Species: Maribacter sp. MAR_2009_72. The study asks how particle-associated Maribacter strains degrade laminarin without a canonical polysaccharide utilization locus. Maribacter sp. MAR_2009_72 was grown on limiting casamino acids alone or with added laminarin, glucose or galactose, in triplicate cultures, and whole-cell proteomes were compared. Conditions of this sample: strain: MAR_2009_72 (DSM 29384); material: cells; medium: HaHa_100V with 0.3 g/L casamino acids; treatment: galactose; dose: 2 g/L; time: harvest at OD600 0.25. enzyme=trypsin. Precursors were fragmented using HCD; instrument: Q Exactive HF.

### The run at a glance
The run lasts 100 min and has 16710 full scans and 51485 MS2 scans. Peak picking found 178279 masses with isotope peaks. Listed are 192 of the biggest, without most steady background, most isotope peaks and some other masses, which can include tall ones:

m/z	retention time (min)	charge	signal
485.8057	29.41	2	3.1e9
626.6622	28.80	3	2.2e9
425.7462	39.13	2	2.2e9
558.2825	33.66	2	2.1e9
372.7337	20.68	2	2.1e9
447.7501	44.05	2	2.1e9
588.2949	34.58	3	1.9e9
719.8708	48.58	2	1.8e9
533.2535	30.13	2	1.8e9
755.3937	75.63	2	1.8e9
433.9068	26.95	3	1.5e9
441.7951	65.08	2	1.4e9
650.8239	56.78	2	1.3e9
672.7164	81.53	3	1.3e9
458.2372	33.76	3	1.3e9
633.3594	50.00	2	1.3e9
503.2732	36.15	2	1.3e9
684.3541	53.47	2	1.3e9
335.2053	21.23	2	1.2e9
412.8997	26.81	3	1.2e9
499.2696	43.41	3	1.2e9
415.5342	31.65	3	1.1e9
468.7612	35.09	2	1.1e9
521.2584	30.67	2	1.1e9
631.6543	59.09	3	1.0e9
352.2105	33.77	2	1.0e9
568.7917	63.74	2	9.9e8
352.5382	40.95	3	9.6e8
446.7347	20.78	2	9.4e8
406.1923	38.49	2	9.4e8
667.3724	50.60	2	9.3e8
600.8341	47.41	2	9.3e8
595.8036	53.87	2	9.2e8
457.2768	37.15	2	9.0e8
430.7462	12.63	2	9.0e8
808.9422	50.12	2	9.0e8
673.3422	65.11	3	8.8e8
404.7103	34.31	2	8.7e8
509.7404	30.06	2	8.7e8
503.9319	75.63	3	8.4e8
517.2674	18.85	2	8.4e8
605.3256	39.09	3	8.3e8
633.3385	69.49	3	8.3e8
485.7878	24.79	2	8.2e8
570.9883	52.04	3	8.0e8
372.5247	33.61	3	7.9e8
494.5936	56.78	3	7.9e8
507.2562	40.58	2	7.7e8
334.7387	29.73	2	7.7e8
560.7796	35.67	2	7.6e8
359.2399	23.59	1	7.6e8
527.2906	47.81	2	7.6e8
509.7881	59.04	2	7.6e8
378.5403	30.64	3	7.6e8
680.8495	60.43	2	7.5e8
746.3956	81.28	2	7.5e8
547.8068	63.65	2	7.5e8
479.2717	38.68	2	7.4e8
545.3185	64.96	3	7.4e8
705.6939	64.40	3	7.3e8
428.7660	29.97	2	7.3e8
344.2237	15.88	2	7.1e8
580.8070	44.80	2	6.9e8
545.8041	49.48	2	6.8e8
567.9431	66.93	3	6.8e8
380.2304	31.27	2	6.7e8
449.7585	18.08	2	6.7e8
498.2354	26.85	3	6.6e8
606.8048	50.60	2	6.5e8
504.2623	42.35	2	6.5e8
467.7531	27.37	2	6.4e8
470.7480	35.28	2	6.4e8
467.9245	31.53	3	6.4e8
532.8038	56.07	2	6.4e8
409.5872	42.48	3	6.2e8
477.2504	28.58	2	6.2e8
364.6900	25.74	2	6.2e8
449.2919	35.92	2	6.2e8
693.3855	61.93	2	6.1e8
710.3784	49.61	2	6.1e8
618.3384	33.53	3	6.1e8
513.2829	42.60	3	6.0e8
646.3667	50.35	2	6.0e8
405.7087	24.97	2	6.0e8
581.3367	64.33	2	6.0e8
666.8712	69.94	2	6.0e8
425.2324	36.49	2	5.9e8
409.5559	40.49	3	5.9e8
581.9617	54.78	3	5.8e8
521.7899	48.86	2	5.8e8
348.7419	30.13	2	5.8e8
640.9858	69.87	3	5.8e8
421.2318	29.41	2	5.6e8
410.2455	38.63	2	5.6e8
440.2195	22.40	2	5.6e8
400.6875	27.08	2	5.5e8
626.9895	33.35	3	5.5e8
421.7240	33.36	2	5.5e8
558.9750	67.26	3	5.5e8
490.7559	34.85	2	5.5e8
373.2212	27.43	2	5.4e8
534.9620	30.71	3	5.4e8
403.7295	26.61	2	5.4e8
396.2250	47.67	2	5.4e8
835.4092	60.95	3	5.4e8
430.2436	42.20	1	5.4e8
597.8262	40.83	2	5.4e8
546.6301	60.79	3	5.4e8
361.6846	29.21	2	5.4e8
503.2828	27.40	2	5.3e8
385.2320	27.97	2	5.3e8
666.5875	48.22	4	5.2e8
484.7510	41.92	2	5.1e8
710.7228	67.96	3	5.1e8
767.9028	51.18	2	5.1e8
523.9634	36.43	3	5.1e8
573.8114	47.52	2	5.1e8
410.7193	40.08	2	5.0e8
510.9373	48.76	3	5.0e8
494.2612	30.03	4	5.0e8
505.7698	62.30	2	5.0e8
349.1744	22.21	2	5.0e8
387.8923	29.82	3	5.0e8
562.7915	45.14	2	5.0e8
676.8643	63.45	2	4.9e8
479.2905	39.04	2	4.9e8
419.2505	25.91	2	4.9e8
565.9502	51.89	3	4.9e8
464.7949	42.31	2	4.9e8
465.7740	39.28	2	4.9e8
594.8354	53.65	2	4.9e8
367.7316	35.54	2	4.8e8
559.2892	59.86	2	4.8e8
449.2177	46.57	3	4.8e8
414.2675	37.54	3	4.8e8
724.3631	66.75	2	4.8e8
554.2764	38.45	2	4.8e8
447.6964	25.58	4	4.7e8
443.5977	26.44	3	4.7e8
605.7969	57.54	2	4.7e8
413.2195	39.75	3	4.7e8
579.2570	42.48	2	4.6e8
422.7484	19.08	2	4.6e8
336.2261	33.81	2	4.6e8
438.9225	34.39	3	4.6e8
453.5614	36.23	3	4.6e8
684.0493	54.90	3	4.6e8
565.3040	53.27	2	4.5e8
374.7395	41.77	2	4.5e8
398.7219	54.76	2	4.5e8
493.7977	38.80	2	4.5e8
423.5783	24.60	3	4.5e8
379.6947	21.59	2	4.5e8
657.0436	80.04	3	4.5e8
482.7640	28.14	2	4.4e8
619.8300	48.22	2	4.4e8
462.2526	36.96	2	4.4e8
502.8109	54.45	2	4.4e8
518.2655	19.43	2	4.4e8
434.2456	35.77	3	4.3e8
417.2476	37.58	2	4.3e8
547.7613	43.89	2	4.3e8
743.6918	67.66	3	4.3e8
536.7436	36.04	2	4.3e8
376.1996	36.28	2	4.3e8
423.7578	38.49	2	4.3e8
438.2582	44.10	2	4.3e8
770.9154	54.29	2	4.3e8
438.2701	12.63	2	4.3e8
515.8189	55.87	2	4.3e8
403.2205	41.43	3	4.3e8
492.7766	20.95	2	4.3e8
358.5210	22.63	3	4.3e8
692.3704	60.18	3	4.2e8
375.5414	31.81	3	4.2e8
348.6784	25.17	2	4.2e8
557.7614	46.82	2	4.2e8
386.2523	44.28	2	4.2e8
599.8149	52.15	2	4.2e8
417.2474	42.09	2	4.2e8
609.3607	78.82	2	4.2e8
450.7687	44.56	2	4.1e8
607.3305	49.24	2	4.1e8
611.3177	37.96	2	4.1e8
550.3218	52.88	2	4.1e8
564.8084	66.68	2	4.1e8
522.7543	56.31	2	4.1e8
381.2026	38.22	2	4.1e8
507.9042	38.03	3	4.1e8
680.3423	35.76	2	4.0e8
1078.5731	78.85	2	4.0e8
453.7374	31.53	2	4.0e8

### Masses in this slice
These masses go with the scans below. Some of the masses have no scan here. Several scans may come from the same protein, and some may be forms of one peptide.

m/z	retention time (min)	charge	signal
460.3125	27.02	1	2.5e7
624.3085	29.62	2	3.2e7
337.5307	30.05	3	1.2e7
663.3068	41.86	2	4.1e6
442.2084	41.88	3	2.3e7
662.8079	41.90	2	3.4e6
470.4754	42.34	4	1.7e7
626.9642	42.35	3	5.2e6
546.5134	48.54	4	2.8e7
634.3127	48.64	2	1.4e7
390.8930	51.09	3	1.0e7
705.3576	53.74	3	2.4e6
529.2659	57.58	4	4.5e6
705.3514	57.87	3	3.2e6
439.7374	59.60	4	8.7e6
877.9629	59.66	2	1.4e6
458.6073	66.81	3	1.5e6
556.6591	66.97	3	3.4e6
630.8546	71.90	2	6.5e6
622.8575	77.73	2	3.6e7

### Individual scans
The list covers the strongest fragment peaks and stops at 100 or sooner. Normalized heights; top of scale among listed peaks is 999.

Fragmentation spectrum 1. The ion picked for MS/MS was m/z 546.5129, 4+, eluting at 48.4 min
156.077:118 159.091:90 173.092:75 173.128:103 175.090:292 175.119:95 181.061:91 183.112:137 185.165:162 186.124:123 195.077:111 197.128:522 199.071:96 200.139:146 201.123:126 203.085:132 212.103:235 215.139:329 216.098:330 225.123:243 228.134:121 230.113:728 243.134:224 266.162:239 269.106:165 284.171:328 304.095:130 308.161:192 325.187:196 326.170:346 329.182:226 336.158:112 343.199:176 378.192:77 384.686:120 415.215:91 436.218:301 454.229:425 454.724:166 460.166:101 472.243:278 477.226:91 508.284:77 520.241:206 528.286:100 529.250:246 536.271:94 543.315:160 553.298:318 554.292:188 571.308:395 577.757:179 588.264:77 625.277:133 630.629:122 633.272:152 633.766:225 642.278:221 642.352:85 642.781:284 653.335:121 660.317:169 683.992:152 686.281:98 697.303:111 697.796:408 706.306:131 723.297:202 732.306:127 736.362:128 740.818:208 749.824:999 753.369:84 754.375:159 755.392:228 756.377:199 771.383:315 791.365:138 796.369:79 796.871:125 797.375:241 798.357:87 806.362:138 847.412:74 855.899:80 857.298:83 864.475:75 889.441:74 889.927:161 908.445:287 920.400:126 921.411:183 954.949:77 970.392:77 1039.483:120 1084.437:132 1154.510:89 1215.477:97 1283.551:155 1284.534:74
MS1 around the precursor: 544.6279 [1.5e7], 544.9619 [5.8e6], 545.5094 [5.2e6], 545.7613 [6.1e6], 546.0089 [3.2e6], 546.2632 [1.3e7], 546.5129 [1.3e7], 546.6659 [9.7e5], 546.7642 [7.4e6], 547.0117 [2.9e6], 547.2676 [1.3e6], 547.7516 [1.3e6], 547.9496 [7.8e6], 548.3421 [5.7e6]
Top candidate: ELTQVLSQEDMHELNMHK with an M+1 precursor 0.90
Ion assignments:
284.17,y2
415.22,y3
529.25,y4
771.38,y6
908.45,y7
454.72,y7++
1039.48,y8
520.24,y8++
1154.51,y9
577.76,y9++
1283.55,y10
642.28,y10++
706.31,y11++
749.82,y12++
806.36,y13++
855.90,y14++
243.13,b2
472.24,b4
571.31,b5
266.16,y2-H2O
753.37,y6-H2O
633.27,y10-H2O++
633.77,y10-NH3++
697.30,y11-H2O++
697.80,y11-NH3++
740.82,y12-H2O++
225.12,b2-H2O
326.17,b3-H2O
454.23,b4-H2O
553.30,b5-H2O
215.14,a2
543.32,a5
173.13,int(LS-CO)
183.11,int(LS-H2O)
200.14,int(QV-CO)
201.12,int(LS)
212.10,int(TQ-H2O)
216.10,int(SQ)
228.13,int(QV)
230.11,int(TQ)
269.11,int(MH)
325.19,int(LTQ-H2O)
329.18,int(TQV)
343.20,int(LTQ)
460.17,int(SQED)
642.78,y10++ M+1
754.38,y6-H2O M+1

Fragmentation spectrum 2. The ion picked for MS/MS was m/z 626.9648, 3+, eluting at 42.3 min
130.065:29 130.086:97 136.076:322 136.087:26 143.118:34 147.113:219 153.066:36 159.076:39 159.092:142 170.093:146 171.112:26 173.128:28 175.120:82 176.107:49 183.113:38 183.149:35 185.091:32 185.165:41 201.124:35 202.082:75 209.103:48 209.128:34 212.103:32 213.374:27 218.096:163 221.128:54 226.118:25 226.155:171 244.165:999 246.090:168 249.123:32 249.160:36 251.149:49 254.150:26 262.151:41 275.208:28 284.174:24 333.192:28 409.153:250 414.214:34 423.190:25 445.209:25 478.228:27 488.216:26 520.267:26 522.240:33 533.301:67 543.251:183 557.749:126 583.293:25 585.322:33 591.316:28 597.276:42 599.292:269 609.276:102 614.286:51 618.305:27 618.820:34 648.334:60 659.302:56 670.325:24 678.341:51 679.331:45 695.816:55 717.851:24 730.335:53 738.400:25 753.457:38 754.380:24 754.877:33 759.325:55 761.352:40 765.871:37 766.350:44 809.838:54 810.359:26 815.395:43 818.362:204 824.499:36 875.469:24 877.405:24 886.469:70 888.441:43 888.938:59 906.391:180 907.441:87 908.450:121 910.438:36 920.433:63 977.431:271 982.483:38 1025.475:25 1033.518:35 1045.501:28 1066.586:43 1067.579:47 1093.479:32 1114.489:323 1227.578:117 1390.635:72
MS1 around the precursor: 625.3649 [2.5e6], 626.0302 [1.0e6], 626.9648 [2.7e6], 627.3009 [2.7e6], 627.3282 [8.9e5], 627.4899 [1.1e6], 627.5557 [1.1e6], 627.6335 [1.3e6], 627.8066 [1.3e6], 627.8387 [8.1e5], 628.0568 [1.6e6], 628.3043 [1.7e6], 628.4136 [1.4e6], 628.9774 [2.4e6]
Top candidate: NMYIHAFTDGRDVDPK 0.85 or NMYLHAFTDGRDVDPK 0.15
I/L variants: identical fragment masses.
Ion assignments (first sequence):
147.11,y1
244.17,y2
679.33,y12++
246.09,b2
409.15,b3
522.24,b4
659.30,b5
730.34,b6
877.41,b7
1093.48,b9
818.36,b14++
130.09,y1-NH3
226.16,y2-H2O
670.33,y12-H2O++
218.10,a2
414.21,int(YIH)
136.08,imm Y

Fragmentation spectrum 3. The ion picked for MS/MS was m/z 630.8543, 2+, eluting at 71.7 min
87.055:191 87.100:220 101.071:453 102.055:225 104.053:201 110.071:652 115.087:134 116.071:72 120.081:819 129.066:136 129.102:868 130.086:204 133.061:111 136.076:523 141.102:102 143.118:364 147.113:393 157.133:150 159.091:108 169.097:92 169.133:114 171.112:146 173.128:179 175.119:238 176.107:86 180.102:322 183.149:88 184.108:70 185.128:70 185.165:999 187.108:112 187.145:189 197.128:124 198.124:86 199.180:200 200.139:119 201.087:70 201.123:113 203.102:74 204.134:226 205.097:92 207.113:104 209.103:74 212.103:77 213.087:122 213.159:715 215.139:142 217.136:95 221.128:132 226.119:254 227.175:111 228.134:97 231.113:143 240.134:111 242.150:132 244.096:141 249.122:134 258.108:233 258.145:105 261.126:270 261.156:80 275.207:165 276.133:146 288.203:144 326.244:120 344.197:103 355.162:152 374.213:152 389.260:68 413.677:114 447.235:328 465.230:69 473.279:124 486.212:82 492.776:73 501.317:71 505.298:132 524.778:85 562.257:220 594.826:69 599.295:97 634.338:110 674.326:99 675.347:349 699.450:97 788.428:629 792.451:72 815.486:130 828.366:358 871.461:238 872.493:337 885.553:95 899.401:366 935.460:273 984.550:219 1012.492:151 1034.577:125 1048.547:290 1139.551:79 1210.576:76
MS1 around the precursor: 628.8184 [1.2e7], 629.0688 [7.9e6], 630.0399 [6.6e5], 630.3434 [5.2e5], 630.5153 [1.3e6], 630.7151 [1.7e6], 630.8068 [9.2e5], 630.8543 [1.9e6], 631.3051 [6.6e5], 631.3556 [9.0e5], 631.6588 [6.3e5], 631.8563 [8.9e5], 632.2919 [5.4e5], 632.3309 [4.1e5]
Top candidate: VILM[Oxidation]ILDGWGK 0.99
Ion assignments:
147.11,y1
204.13,y2
447.24,y4
562.26,y5
675.35,y6
788.43,y7
935.46,y8
1048.55,y9
524.78,y9++
213.16,b2
326.24,b3
473.28,b4
699.45,b6
129.10,y1-H2O
130.09,y1-NH3
187.11,y2-NH3
871.46,y8-CH4SO
984.55,y9-CH4SO
492.78,y9-CH4SO++
185.17,a2
374.21,int(ILM[Oxidation])
104.05,imm M
159.09,imm W

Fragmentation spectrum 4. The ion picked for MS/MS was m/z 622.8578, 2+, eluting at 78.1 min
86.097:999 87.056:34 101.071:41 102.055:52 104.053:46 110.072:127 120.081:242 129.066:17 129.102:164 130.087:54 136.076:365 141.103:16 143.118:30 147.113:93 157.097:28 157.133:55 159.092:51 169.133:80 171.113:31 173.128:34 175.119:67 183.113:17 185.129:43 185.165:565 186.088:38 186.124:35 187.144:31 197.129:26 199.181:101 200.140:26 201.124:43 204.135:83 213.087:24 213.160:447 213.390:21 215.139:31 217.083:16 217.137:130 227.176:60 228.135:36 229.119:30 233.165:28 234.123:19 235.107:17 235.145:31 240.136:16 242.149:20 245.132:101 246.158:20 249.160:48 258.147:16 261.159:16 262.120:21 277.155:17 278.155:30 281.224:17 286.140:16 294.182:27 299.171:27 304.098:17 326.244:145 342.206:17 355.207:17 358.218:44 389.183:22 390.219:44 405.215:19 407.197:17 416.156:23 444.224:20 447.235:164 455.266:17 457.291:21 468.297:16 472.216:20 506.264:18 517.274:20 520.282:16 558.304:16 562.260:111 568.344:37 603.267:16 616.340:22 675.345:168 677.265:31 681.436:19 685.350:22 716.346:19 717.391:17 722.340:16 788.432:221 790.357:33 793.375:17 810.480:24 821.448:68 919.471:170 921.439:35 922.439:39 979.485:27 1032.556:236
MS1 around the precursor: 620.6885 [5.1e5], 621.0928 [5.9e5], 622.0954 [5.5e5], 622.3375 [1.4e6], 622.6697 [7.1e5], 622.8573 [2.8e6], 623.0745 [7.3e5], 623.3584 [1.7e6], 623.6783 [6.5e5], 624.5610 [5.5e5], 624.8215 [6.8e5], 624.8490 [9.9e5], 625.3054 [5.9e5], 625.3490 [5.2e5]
Compared with scan 3, this peptide measures about 15.99 Da lighter. Recurring here: scan 3's b2, b3, y1, y2, y4, y5, y6 and y7. Shifted by that mass: that scan's y8 to 919.47, y9 to 1032.56.
Top candidate: VILMILDGWGK 0.99
Ion assignments:
147.11,y1
204.14,y2
447.24,y4
562.26,y5
675.35,y6
788.43,y7
919.47,y8
1032.56,y9
213.16,b2
326.24,b3
129.10,y1-H2O
130.09,y1-NH3
186.12,y2-H2O
185.17,a2
199.18,int(IL-CO)
201.12,int(LD-CO)
217.14,int(LM-CO)
227.18,int(IL)
229.12,int(LD)
245.13,int(LM)
286.14,int(LDG)
358.22,int(ILM)
416.16,int(DGWG)
472.22,int(LDGW)
86.10,imm L/I
104.05,imm M
159.09,imm W

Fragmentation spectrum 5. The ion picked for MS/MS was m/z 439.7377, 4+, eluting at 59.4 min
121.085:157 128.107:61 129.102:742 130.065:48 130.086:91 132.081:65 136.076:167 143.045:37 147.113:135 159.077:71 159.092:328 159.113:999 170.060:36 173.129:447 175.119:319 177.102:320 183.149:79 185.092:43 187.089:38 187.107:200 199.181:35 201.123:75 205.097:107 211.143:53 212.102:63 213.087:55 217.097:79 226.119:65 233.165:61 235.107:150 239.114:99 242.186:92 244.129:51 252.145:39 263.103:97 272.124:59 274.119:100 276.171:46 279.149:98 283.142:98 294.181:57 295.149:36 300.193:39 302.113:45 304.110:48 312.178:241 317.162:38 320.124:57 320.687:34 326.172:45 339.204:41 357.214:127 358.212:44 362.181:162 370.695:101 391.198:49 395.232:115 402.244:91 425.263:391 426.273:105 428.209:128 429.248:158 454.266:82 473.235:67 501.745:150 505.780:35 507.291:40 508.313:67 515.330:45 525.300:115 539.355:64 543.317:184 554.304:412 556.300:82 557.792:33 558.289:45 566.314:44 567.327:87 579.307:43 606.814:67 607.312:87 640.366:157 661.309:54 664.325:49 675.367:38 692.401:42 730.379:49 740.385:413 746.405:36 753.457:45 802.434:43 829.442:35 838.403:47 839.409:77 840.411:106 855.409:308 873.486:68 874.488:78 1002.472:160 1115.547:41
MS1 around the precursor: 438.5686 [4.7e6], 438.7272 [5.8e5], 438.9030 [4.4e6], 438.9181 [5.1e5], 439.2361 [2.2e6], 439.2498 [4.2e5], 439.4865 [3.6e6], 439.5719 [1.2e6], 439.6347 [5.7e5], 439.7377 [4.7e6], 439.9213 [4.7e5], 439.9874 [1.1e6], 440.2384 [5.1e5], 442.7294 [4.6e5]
Top candidate: SVLKDPLFDWEIHR with an M+1 precursor 0.99
Ion assignments:
175.12,y1
312.18,y2
425.26,y3
554.30,y4
740.39,y5
370.70,y5++
855.41,y6
428.21,y6++
1002.47,y7
501.75,y7++
558.29,y8++
606.81,y9++
664.33,y10++
187.11,b2
300.19,b3
543.32,b5
640.37,b6
320.69,b6++
753.46,b7
295.15,y2-NH3
362.18,y5-NH3++
525.30,b5-H2O
159.11,a2
183.15,int(PL-CO)
185.09,int(DP-CO)
211.14,int(PL)
213.09,int(DP)
235.11,int(FD-CO)
242.19,int(LK)
244.13,int(KD)
263.10,int(FD)
274.12,int(DW-CO)
302.11,int(DW)
326.17,int(DPL)
357.21,int(LKD)
358.21,int(PLF)
454.27,int(LKDP)
473.24,int(DPLF)
159.09,imm W
607.31,y9++ M+1

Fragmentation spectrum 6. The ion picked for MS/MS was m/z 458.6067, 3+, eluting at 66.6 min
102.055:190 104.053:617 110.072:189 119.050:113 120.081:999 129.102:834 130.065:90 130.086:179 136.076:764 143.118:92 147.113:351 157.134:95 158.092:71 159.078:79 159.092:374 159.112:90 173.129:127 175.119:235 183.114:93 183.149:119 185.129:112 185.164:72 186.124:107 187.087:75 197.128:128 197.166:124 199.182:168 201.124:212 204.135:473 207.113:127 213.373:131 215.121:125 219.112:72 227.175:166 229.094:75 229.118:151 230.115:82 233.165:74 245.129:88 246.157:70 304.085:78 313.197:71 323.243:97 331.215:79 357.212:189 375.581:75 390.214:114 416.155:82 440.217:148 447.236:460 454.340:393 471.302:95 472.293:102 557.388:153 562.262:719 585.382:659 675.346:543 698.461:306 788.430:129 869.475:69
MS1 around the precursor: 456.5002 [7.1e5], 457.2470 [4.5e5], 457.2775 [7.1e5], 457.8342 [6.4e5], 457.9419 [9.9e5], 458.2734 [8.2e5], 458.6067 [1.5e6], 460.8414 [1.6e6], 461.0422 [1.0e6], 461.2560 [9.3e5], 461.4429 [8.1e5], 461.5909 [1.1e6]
Top candidate: KVILMILDGWGK with an M+1 precursor 0.99
Ion assignments:
147.11,y1
204.14,y2
390.21,y3
447.24,y4
562.26,y5
675.35,y6
788.43,y7
454.34,b4
585.38,b5
698.46,b6
129.10,y1-H2O
130.09,y1-NH3
186.12,y2-H2O
323.24,b3-H2O
557.39,a5
199.18,int(IL-CO)
201.12,int(LD-CO)
227.18,int(IL)
229.12,int(LD)
416.16,int(DGWG)
471.30,int(ILMI)
104.05,imm M
159.09,imm W

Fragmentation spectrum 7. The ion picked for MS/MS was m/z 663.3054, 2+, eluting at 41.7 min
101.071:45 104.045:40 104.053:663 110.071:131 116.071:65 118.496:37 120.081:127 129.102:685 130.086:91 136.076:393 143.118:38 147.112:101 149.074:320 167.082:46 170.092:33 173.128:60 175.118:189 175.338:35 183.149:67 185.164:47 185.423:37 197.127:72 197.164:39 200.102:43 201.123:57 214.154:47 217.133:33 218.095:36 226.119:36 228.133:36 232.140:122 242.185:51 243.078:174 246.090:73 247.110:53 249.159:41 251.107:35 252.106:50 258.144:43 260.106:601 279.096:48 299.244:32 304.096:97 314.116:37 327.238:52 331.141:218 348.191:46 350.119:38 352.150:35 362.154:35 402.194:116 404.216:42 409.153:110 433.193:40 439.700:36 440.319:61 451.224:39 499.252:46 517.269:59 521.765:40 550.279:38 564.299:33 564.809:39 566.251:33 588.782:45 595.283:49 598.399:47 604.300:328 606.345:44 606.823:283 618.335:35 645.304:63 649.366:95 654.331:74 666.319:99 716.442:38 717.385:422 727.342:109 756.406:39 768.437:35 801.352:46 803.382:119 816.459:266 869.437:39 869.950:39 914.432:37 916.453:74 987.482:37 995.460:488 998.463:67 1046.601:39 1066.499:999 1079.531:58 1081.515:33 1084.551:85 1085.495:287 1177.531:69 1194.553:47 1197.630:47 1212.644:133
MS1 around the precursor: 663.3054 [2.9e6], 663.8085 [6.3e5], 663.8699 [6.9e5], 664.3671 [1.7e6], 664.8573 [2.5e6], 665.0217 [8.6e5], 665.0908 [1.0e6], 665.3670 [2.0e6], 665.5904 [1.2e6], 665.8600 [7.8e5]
Top candidate: NMYIHAFTDGR with an M+1 precursor 0.45 or NMYLHAFTDGR with an M+1 precursor 0.10 or something else 0.45
I/L variants: identical fragment masses.
Ion assignments (first sequence):
175.12,y1
232.14,y2
595.28,y5
666.32,y6
803.38,y7
402.19,y7++
1079.53,y9
246.09,b2
409.15,b3
218.10,a2
104.05,imm M
110.07,imm H
120.08,imm F
136.08,imm Y

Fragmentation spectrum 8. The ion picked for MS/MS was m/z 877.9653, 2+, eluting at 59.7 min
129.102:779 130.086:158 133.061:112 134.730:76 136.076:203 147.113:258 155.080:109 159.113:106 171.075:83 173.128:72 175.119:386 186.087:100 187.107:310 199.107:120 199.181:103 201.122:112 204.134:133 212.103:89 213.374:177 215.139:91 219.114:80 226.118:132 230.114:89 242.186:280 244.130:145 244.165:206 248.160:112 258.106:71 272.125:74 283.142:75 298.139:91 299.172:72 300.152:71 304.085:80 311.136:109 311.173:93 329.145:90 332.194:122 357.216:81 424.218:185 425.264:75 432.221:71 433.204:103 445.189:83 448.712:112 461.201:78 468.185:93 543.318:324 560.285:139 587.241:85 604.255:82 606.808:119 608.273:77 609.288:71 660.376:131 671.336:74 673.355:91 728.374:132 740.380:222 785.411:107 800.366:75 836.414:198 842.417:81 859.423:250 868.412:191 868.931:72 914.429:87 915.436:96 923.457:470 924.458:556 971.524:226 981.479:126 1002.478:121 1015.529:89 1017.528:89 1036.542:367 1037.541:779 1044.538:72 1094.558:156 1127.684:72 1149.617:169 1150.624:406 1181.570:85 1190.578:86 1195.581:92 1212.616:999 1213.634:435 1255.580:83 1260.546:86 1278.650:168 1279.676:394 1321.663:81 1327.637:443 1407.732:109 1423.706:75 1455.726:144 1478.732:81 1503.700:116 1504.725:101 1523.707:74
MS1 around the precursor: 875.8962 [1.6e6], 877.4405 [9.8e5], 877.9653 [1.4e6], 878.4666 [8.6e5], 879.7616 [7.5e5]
Top candidate: SVLKDPLFDWEIHR 0.99
Ion assignments:
175.12,y1
425.26,y3
740.38,y5
1002.48,y7
1212.62,y9
606.81,y9++
1327.64,y10
1455.73,y11
728.37,y11++
187.11,b2
543.32,b5
1015.53,b9
1195.58,y9-NH3
159.11,a2

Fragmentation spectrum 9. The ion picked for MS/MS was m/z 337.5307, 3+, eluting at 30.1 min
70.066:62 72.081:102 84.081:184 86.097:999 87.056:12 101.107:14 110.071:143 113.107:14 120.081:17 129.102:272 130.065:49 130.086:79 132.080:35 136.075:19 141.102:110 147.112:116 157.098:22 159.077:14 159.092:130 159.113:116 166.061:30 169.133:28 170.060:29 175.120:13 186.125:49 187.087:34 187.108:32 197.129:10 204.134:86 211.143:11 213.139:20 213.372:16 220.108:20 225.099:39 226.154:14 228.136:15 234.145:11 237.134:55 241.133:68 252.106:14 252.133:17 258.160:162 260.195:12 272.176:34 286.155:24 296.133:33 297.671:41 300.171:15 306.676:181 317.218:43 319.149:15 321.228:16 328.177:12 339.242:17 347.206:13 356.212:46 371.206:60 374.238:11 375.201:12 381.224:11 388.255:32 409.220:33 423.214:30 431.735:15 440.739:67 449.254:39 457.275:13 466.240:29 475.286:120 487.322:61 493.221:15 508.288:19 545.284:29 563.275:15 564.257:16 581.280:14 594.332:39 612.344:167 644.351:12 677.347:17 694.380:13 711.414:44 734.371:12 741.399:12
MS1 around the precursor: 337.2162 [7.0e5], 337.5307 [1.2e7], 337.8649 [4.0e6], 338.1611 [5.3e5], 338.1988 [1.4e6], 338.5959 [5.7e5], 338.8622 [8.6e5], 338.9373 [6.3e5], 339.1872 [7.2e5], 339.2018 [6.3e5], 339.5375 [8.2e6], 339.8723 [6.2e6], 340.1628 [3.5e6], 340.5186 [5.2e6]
Top candidate: IWVHSALGK 0.99
Ion assignments:
147.11,y1
204.13,y2
317.22,y3
159.11,y3++
388.26,y4
475.29,y5
612.34,y6
306.68,y6++
711.41,y7
356.21,y7++
449.25,y8++
300.17,b2
129.10,y1-H2O
130.09,y1-NH3
186.13,y2-H2O
187.11,y2-NH3
457.28,y5-H2O
594.33,y6-H2O
297.67,y6-H2O++
347.21,y7-H2O++
440.74,y8-NH3++
381.22,b3-H2O
272.18,a2
159.08,int(SA)
225.10,int(HS)
237.13,int(VH)
258.16,int(WV-CO)
286.16,int(WV)
296.13,int(HSA)
409.22,int(HSAL)
423.21,int(WVH)
72.08,imm V
84.08,imm K-NH3
86.10,imm L/I
101.11,imm K
110.07,imm H
159.09,imm W

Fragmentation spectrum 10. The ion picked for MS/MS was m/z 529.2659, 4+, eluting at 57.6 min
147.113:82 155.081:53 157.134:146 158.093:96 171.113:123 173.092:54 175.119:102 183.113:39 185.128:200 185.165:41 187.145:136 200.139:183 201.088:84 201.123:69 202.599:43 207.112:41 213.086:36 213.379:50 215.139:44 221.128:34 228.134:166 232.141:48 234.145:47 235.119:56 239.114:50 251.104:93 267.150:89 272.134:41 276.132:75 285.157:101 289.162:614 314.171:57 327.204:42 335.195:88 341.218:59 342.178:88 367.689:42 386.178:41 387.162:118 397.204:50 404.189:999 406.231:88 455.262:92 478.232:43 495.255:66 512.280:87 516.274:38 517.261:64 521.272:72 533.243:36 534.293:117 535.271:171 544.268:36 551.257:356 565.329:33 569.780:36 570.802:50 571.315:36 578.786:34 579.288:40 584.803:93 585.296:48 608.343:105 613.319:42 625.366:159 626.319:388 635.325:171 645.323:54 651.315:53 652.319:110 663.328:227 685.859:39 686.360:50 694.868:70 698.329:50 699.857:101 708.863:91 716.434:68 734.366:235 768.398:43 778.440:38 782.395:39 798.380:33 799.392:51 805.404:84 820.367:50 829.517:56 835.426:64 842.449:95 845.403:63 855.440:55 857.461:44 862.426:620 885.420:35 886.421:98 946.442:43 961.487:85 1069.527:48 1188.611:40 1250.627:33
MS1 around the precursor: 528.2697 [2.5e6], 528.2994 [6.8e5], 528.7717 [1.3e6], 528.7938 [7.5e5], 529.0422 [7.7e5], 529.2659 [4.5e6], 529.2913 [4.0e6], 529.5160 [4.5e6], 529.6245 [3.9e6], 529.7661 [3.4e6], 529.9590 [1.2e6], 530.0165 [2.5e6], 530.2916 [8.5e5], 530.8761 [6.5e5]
Top candidate: IAETEKYPHVTFFFN[Deamidated]GGR 0.99
Ion assignments:
175.12,y1
232.14,y2
289.16,y3
404.19,y4
202.60,y4++
551.26,y5
276.13,y5++
698.33,y6
845.40,y7
946.44,y8
185.13,b2
314.17,b3
544.27,b5
835.43,b7
1069.53,b9
535.27,b9++
584.80,b10++
635.33,b11++
708.86,b12++
782.40,b13++
158.09,y1-NH3
272.13,y3-NH3
386.18,y4-H2O
387.16,y4-NH3
397.20,b4-H2O
626.32,b11-H2O++
699.86,b12-H2O++
157.13,a2
173.09,int(AE-CO)
183.11,int(VT-H2O)
201.09,int(AE)
201.12,int(VT)
235.12,int(PH)

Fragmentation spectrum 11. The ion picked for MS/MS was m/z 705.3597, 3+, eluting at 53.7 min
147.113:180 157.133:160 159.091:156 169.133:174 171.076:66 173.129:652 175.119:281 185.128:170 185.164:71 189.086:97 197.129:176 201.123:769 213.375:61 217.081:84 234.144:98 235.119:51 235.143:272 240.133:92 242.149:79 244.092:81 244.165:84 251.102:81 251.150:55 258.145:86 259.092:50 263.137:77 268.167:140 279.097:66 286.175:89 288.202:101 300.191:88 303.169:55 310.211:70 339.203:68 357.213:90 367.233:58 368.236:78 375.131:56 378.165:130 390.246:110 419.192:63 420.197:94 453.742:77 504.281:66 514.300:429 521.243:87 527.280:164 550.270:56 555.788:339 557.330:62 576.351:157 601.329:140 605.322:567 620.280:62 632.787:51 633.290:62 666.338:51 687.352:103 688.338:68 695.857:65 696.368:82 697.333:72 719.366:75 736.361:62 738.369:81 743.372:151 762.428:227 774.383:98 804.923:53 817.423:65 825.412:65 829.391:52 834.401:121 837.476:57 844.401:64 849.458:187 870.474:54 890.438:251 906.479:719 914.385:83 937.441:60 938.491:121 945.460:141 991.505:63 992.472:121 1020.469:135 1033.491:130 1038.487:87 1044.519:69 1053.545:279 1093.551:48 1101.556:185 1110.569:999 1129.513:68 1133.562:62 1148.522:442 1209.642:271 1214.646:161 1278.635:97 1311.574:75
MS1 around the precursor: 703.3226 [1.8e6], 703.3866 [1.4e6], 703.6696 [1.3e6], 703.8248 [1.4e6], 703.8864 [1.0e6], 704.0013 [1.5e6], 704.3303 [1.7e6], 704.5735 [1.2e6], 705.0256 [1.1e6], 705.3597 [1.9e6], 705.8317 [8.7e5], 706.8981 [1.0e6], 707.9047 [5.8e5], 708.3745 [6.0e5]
Top candidate: IAETEKYPHVTFFFNGGR with an M+1 precursor 0.85 or something else 0.15
Ion assignments:
175.12,y1
550.27,y5
697.33,y6
844.40,y7
945.46,y8
1044.52,y9
1278.64,y11
185.13,b2
817.42,b7-H2O
157.13,a2
286.18,a3

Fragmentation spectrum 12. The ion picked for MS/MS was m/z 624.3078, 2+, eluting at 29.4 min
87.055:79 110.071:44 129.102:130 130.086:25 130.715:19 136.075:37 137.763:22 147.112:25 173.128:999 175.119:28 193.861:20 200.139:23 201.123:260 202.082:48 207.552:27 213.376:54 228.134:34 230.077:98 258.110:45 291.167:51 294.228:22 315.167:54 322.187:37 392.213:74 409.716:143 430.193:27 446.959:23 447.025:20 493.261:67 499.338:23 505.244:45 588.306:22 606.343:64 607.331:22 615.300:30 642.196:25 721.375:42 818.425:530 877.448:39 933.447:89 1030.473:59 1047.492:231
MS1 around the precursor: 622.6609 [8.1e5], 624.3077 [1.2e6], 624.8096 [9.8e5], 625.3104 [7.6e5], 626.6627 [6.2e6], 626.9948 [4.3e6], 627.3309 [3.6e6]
Top candidate: SINDPDLTTGSK 0.99
Ion assignments:
147.11,y1
291.17,y3
392.21,y4
493.26,y5
606.34,y6
721.38,y7
818.43,y8
409.72,y8++
933.45,y9
1047.49,y10
201.12,b2
315.17,b3
430.19,b4
129.10,y1-H2O
130.09,y1-NH3
1030.47,y10-NH3
173.13,a2
615.30,parent-H2O++
200.14,int(IN-CO)
202.08,int(ND-CO)
228.13,int(IN)
230.08,int(ND)
87.06,imm N

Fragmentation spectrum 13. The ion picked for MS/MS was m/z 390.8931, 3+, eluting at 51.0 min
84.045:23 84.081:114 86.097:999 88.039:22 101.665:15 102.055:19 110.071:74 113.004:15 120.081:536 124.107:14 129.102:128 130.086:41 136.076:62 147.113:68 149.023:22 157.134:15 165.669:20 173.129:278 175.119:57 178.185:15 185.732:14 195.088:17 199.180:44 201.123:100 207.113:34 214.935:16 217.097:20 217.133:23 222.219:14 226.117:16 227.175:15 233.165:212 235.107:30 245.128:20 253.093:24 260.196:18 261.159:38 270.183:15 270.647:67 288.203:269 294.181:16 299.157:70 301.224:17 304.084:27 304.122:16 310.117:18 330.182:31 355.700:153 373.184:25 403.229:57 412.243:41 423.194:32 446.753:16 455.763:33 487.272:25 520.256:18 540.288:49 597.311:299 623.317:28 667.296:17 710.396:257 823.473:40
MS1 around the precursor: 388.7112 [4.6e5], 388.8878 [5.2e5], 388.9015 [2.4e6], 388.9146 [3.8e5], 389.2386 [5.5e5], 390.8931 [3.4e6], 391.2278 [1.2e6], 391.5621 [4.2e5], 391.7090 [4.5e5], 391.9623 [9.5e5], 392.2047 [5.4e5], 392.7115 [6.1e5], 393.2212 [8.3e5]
Top candidate: LFSIIGHDLR 0.99
Ion assignments:
175.12,y1
288.20,y2
403.23,y3
540.29,y4
270.65,y4++
597.31,y5
299.16,y5++
710.40,y6
355.70,y6++
823.47,y7
412.24,y7++
455.76,y8++
261.16,b2
446.75,y8-H2O++
330.18,b3-H2O
233.17,a2
173.13,int(SI-CO)
195.09,int(GH)
199.18,int(II-CO)
201.12,int(SI)
207.11,int(FS-CO)
217.10,int(FS-H2O)
227.18,int(II)
235.11,int(FS)
253.09,int(HD)
310.12,int(GHD)
86.10,imm L/I
88.04,imm D
110.07,imm H
120.08,imm F

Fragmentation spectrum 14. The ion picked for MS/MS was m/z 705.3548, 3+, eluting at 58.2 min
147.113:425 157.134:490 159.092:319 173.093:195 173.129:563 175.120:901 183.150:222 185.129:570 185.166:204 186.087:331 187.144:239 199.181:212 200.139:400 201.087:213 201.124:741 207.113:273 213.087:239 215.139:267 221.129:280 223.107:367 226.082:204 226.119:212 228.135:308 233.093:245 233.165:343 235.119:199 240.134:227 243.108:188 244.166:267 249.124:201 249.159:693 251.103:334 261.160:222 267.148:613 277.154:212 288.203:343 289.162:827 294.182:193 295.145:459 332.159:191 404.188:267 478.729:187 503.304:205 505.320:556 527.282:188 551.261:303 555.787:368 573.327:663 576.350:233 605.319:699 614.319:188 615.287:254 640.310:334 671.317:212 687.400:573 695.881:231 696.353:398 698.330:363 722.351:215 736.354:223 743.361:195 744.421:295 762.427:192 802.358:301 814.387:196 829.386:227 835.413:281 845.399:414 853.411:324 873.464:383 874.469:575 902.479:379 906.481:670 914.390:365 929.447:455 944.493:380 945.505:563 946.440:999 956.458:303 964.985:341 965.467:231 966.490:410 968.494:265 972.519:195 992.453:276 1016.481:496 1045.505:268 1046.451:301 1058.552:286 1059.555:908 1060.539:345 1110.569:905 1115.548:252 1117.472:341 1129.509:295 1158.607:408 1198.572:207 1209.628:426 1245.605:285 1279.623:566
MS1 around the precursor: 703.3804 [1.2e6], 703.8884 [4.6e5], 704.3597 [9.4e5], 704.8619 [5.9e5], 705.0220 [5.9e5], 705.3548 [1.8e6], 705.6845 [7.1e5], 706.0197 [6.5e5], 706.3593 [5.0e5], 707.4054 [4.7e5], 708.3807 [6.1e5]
Same neutral mass as scan 10, in a different charge state. The peaks in common include scan 10's b7, y1, y3, y4, y5, y6, y7 and y8.
Top candidate: IAETEKYPHVTFFFN[Deamidated]GGR 0.99
Ion assignments:
175.12,y1
289.16,y3
404.19,y4
551.26,y5
698.33,y6
845.40,y7
946.44,y8
1045.51,y9
1279.62,y11
640.31,y11++
965.47,y16++
185.13,b2
835.41,b7
956.46,y16-H2O++
992.45,y17-NH3++
157.13,a2

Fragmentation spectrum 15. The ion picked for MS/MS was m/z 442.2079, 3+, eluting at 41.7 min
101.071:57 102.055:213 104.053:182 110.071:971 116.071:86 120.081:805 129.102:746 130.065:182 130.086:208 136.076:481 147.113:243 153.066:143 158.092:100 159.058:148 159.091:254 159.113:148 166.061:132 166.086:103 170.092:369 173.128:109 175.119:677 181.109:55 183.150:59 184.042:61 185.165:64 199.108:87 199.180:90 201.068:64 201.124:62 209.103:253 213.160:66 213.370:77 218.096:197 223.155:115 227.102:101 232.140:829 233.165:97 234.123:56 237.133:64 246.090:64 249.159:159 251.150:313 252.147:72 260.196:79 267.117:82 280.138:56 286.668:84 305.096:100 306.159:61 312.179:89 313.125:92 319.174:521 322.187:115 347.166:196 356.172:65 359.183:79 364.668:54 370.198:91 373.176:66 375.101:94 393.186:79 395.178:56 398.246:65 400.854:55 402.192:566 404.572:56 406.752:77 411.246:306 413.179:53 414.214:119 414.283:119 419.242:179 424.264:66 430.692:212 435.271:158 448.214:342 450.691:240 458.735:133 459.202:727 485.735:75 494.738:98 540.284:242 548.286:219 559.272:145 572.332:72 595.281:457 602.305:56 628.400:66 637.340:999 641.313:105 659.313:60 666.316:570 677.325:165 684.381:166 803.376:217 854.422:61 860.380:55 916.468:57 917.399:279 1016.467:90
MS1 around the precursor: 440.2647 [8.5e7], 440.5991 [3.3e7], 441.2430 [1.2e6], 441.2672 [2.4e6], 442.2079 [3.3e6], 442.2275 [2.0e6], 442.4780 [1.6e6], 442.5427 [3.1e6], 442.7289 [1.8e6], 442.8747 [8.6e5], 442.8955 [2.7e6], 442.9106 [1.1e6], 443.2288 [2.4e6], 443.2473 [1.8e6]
Top candidate: NMYIHAFTDGR 0.85 or NMYLHAFTDGR 0.15
I/L variants: identical fragment masses.
Ion assignments (first sequence):
175.12,y1
232.14,y2
347.17,y3
448.21,y4
595.28,y5
666.32,y6
803.38,y7
402.19,y7++
916.47,y8
458.74,y8++
306.16,y8+++
246.09,b2
158.09,y1-NH3
393.19,y7-H2O++
860.38,b7-NH3
430.69,b7-NH3++
218.10,a2
322.19,int(IHA)
356.17,int(HAF)
414.21,int(YIH)
104.05,imm M
110.07,imm H
120.08,imm F
136.08,imm Y

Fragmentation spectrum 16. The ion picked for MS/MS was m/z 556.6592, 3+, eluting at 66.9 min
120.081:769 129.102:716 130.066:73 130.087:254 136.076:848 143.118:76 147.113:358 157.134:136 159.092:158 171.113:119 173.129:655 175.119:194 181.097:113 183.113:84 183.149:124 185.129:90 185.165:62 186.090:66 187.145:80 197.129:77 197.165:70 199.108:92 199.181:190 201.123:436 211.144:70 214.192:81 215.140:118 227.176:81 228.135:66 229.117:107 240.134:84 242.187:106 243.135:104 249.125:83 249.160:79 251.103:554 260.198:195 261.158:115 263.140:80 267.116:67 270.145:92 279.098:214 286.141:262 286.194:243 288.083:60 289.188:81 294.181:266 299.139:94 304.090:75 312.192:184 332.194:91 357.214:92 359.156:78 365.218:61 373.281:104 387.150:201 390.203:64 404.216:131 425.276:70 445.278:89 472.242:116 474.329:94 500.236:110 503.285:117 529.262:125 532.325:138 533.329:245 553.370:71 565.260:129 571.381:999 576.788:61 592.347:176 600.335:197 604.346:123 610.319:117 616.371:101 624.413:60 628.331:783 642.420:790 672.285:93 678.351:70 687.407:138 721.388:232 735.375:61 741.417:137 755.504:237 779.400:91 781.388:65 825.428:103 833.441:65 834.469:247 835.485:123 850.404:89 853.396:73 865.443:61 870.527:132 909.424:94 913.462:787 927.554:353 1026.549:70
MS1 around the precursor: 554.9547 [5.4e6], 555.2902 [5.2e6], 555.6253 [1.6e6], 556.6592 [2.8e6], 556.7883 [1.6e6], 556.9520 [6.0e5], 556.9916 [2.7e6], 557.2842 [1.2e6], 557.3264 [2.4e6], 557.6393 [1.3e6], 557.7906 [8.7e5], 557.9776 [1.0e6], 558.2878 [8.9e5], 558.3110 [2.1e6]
Top candidate: SIRDGVLGDIAPTILK 0.99
Ion assignments:
147.11,y1
260.20,y2
373.28,y3
187.15,y3++
474.33,y4
571.38,y5
286.19,y5++
642.42,y6
755.50,y7
870.53,y8
927.55,y9
201.12,b2
628.33,b6
741.42,b7
913.46,b9
1026.55,b10
129.10,y1-H2O
130.09,y1-NH3
242.19,y2-H2O
553.37,y5-H2O
624.41,y6-H2O
183.11,b2-H2O
173.13,a2
270.15,int(APT)
286.14,int(LGD)
294.18,int(PTI-H2O)
312.19,int(PTI)
425.28,int(PTIL)
Probably co-isolated: DYLEFLNAK (2+), giving b2 279.10, y3 332.19, y4 445.28, y5 592.35, y6 721.39, y7 834.47

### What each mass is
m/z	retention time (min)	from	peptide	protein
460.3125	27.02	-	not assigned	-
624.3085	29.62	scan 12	SINDPDLTTGSK	-
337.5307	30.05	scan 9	IWVHSALGK	histidine kinase (A0A1H4RM50)
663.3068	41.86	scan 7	NMYIHAFTDGR with an M+1 precursor (only a guess)	gpmI, if the peptide is right
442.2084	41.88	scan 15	NMYIHAFTDGR	gpmI
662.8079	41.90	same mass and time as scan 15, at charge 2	NMYIHAFTDGR	gpmI
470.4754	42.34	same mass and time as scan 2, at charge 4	NMYIHAFTDGRDVDPK	gpmI
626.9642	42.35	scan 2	NMYIHAFTDGRDVDPK	gpmI
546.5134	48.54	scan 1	ELTQVLSQEDMHELNMHK with an M+1 precursor	-
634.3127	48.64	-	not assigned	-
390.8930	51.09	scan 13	LFSIIGHDLR	histidine kinase (A0A1H4RM50)
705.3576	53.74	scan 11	IAETEKYPHVTFFFNGGR with an M+1 precursor	gpmI
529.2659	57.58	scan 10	IAETEKYPHVTFFFN[Deamidated]GGR	gpmI
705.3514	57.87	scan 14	IAETEKYPHVTFFFN[Deamidated]GGR	gpmI
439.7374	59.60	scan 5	SVLKDPLFDWEIHR with an M+1 precursor	-
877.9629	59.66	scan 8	SVLKDPLFDWEIHR	-
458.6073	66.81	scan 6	KVILMILDGWGK with an M+1 precursor	gpmI
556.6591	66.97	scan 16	SIRDGVLGDIAPTILK	a variant or close relative of gpmI
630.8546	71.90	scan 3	VILM[Oxidation]ILDGWGK	gpmI
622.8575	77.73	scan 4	VILMILDGWGK	gpmI

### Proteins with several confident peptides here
- Scans 2, 3, 4, 6, 10, 11, 14, 15 and 16: 6 peptides of 2,3-bisphosphoglycerate-independent phosphoglycerate mutase (gpmI, A0ABY0U272, Maribacter dokdonensis) or of its close relatives. Scan 7 may belong here too.
- Scans 9 and 13: 2 peptides of histidine kinase (SAMN05192540_2902, A0A1H4RM50, Maribacter dokdonensis). These scans cover residues 471-480 and 670-678 of its 700 residues.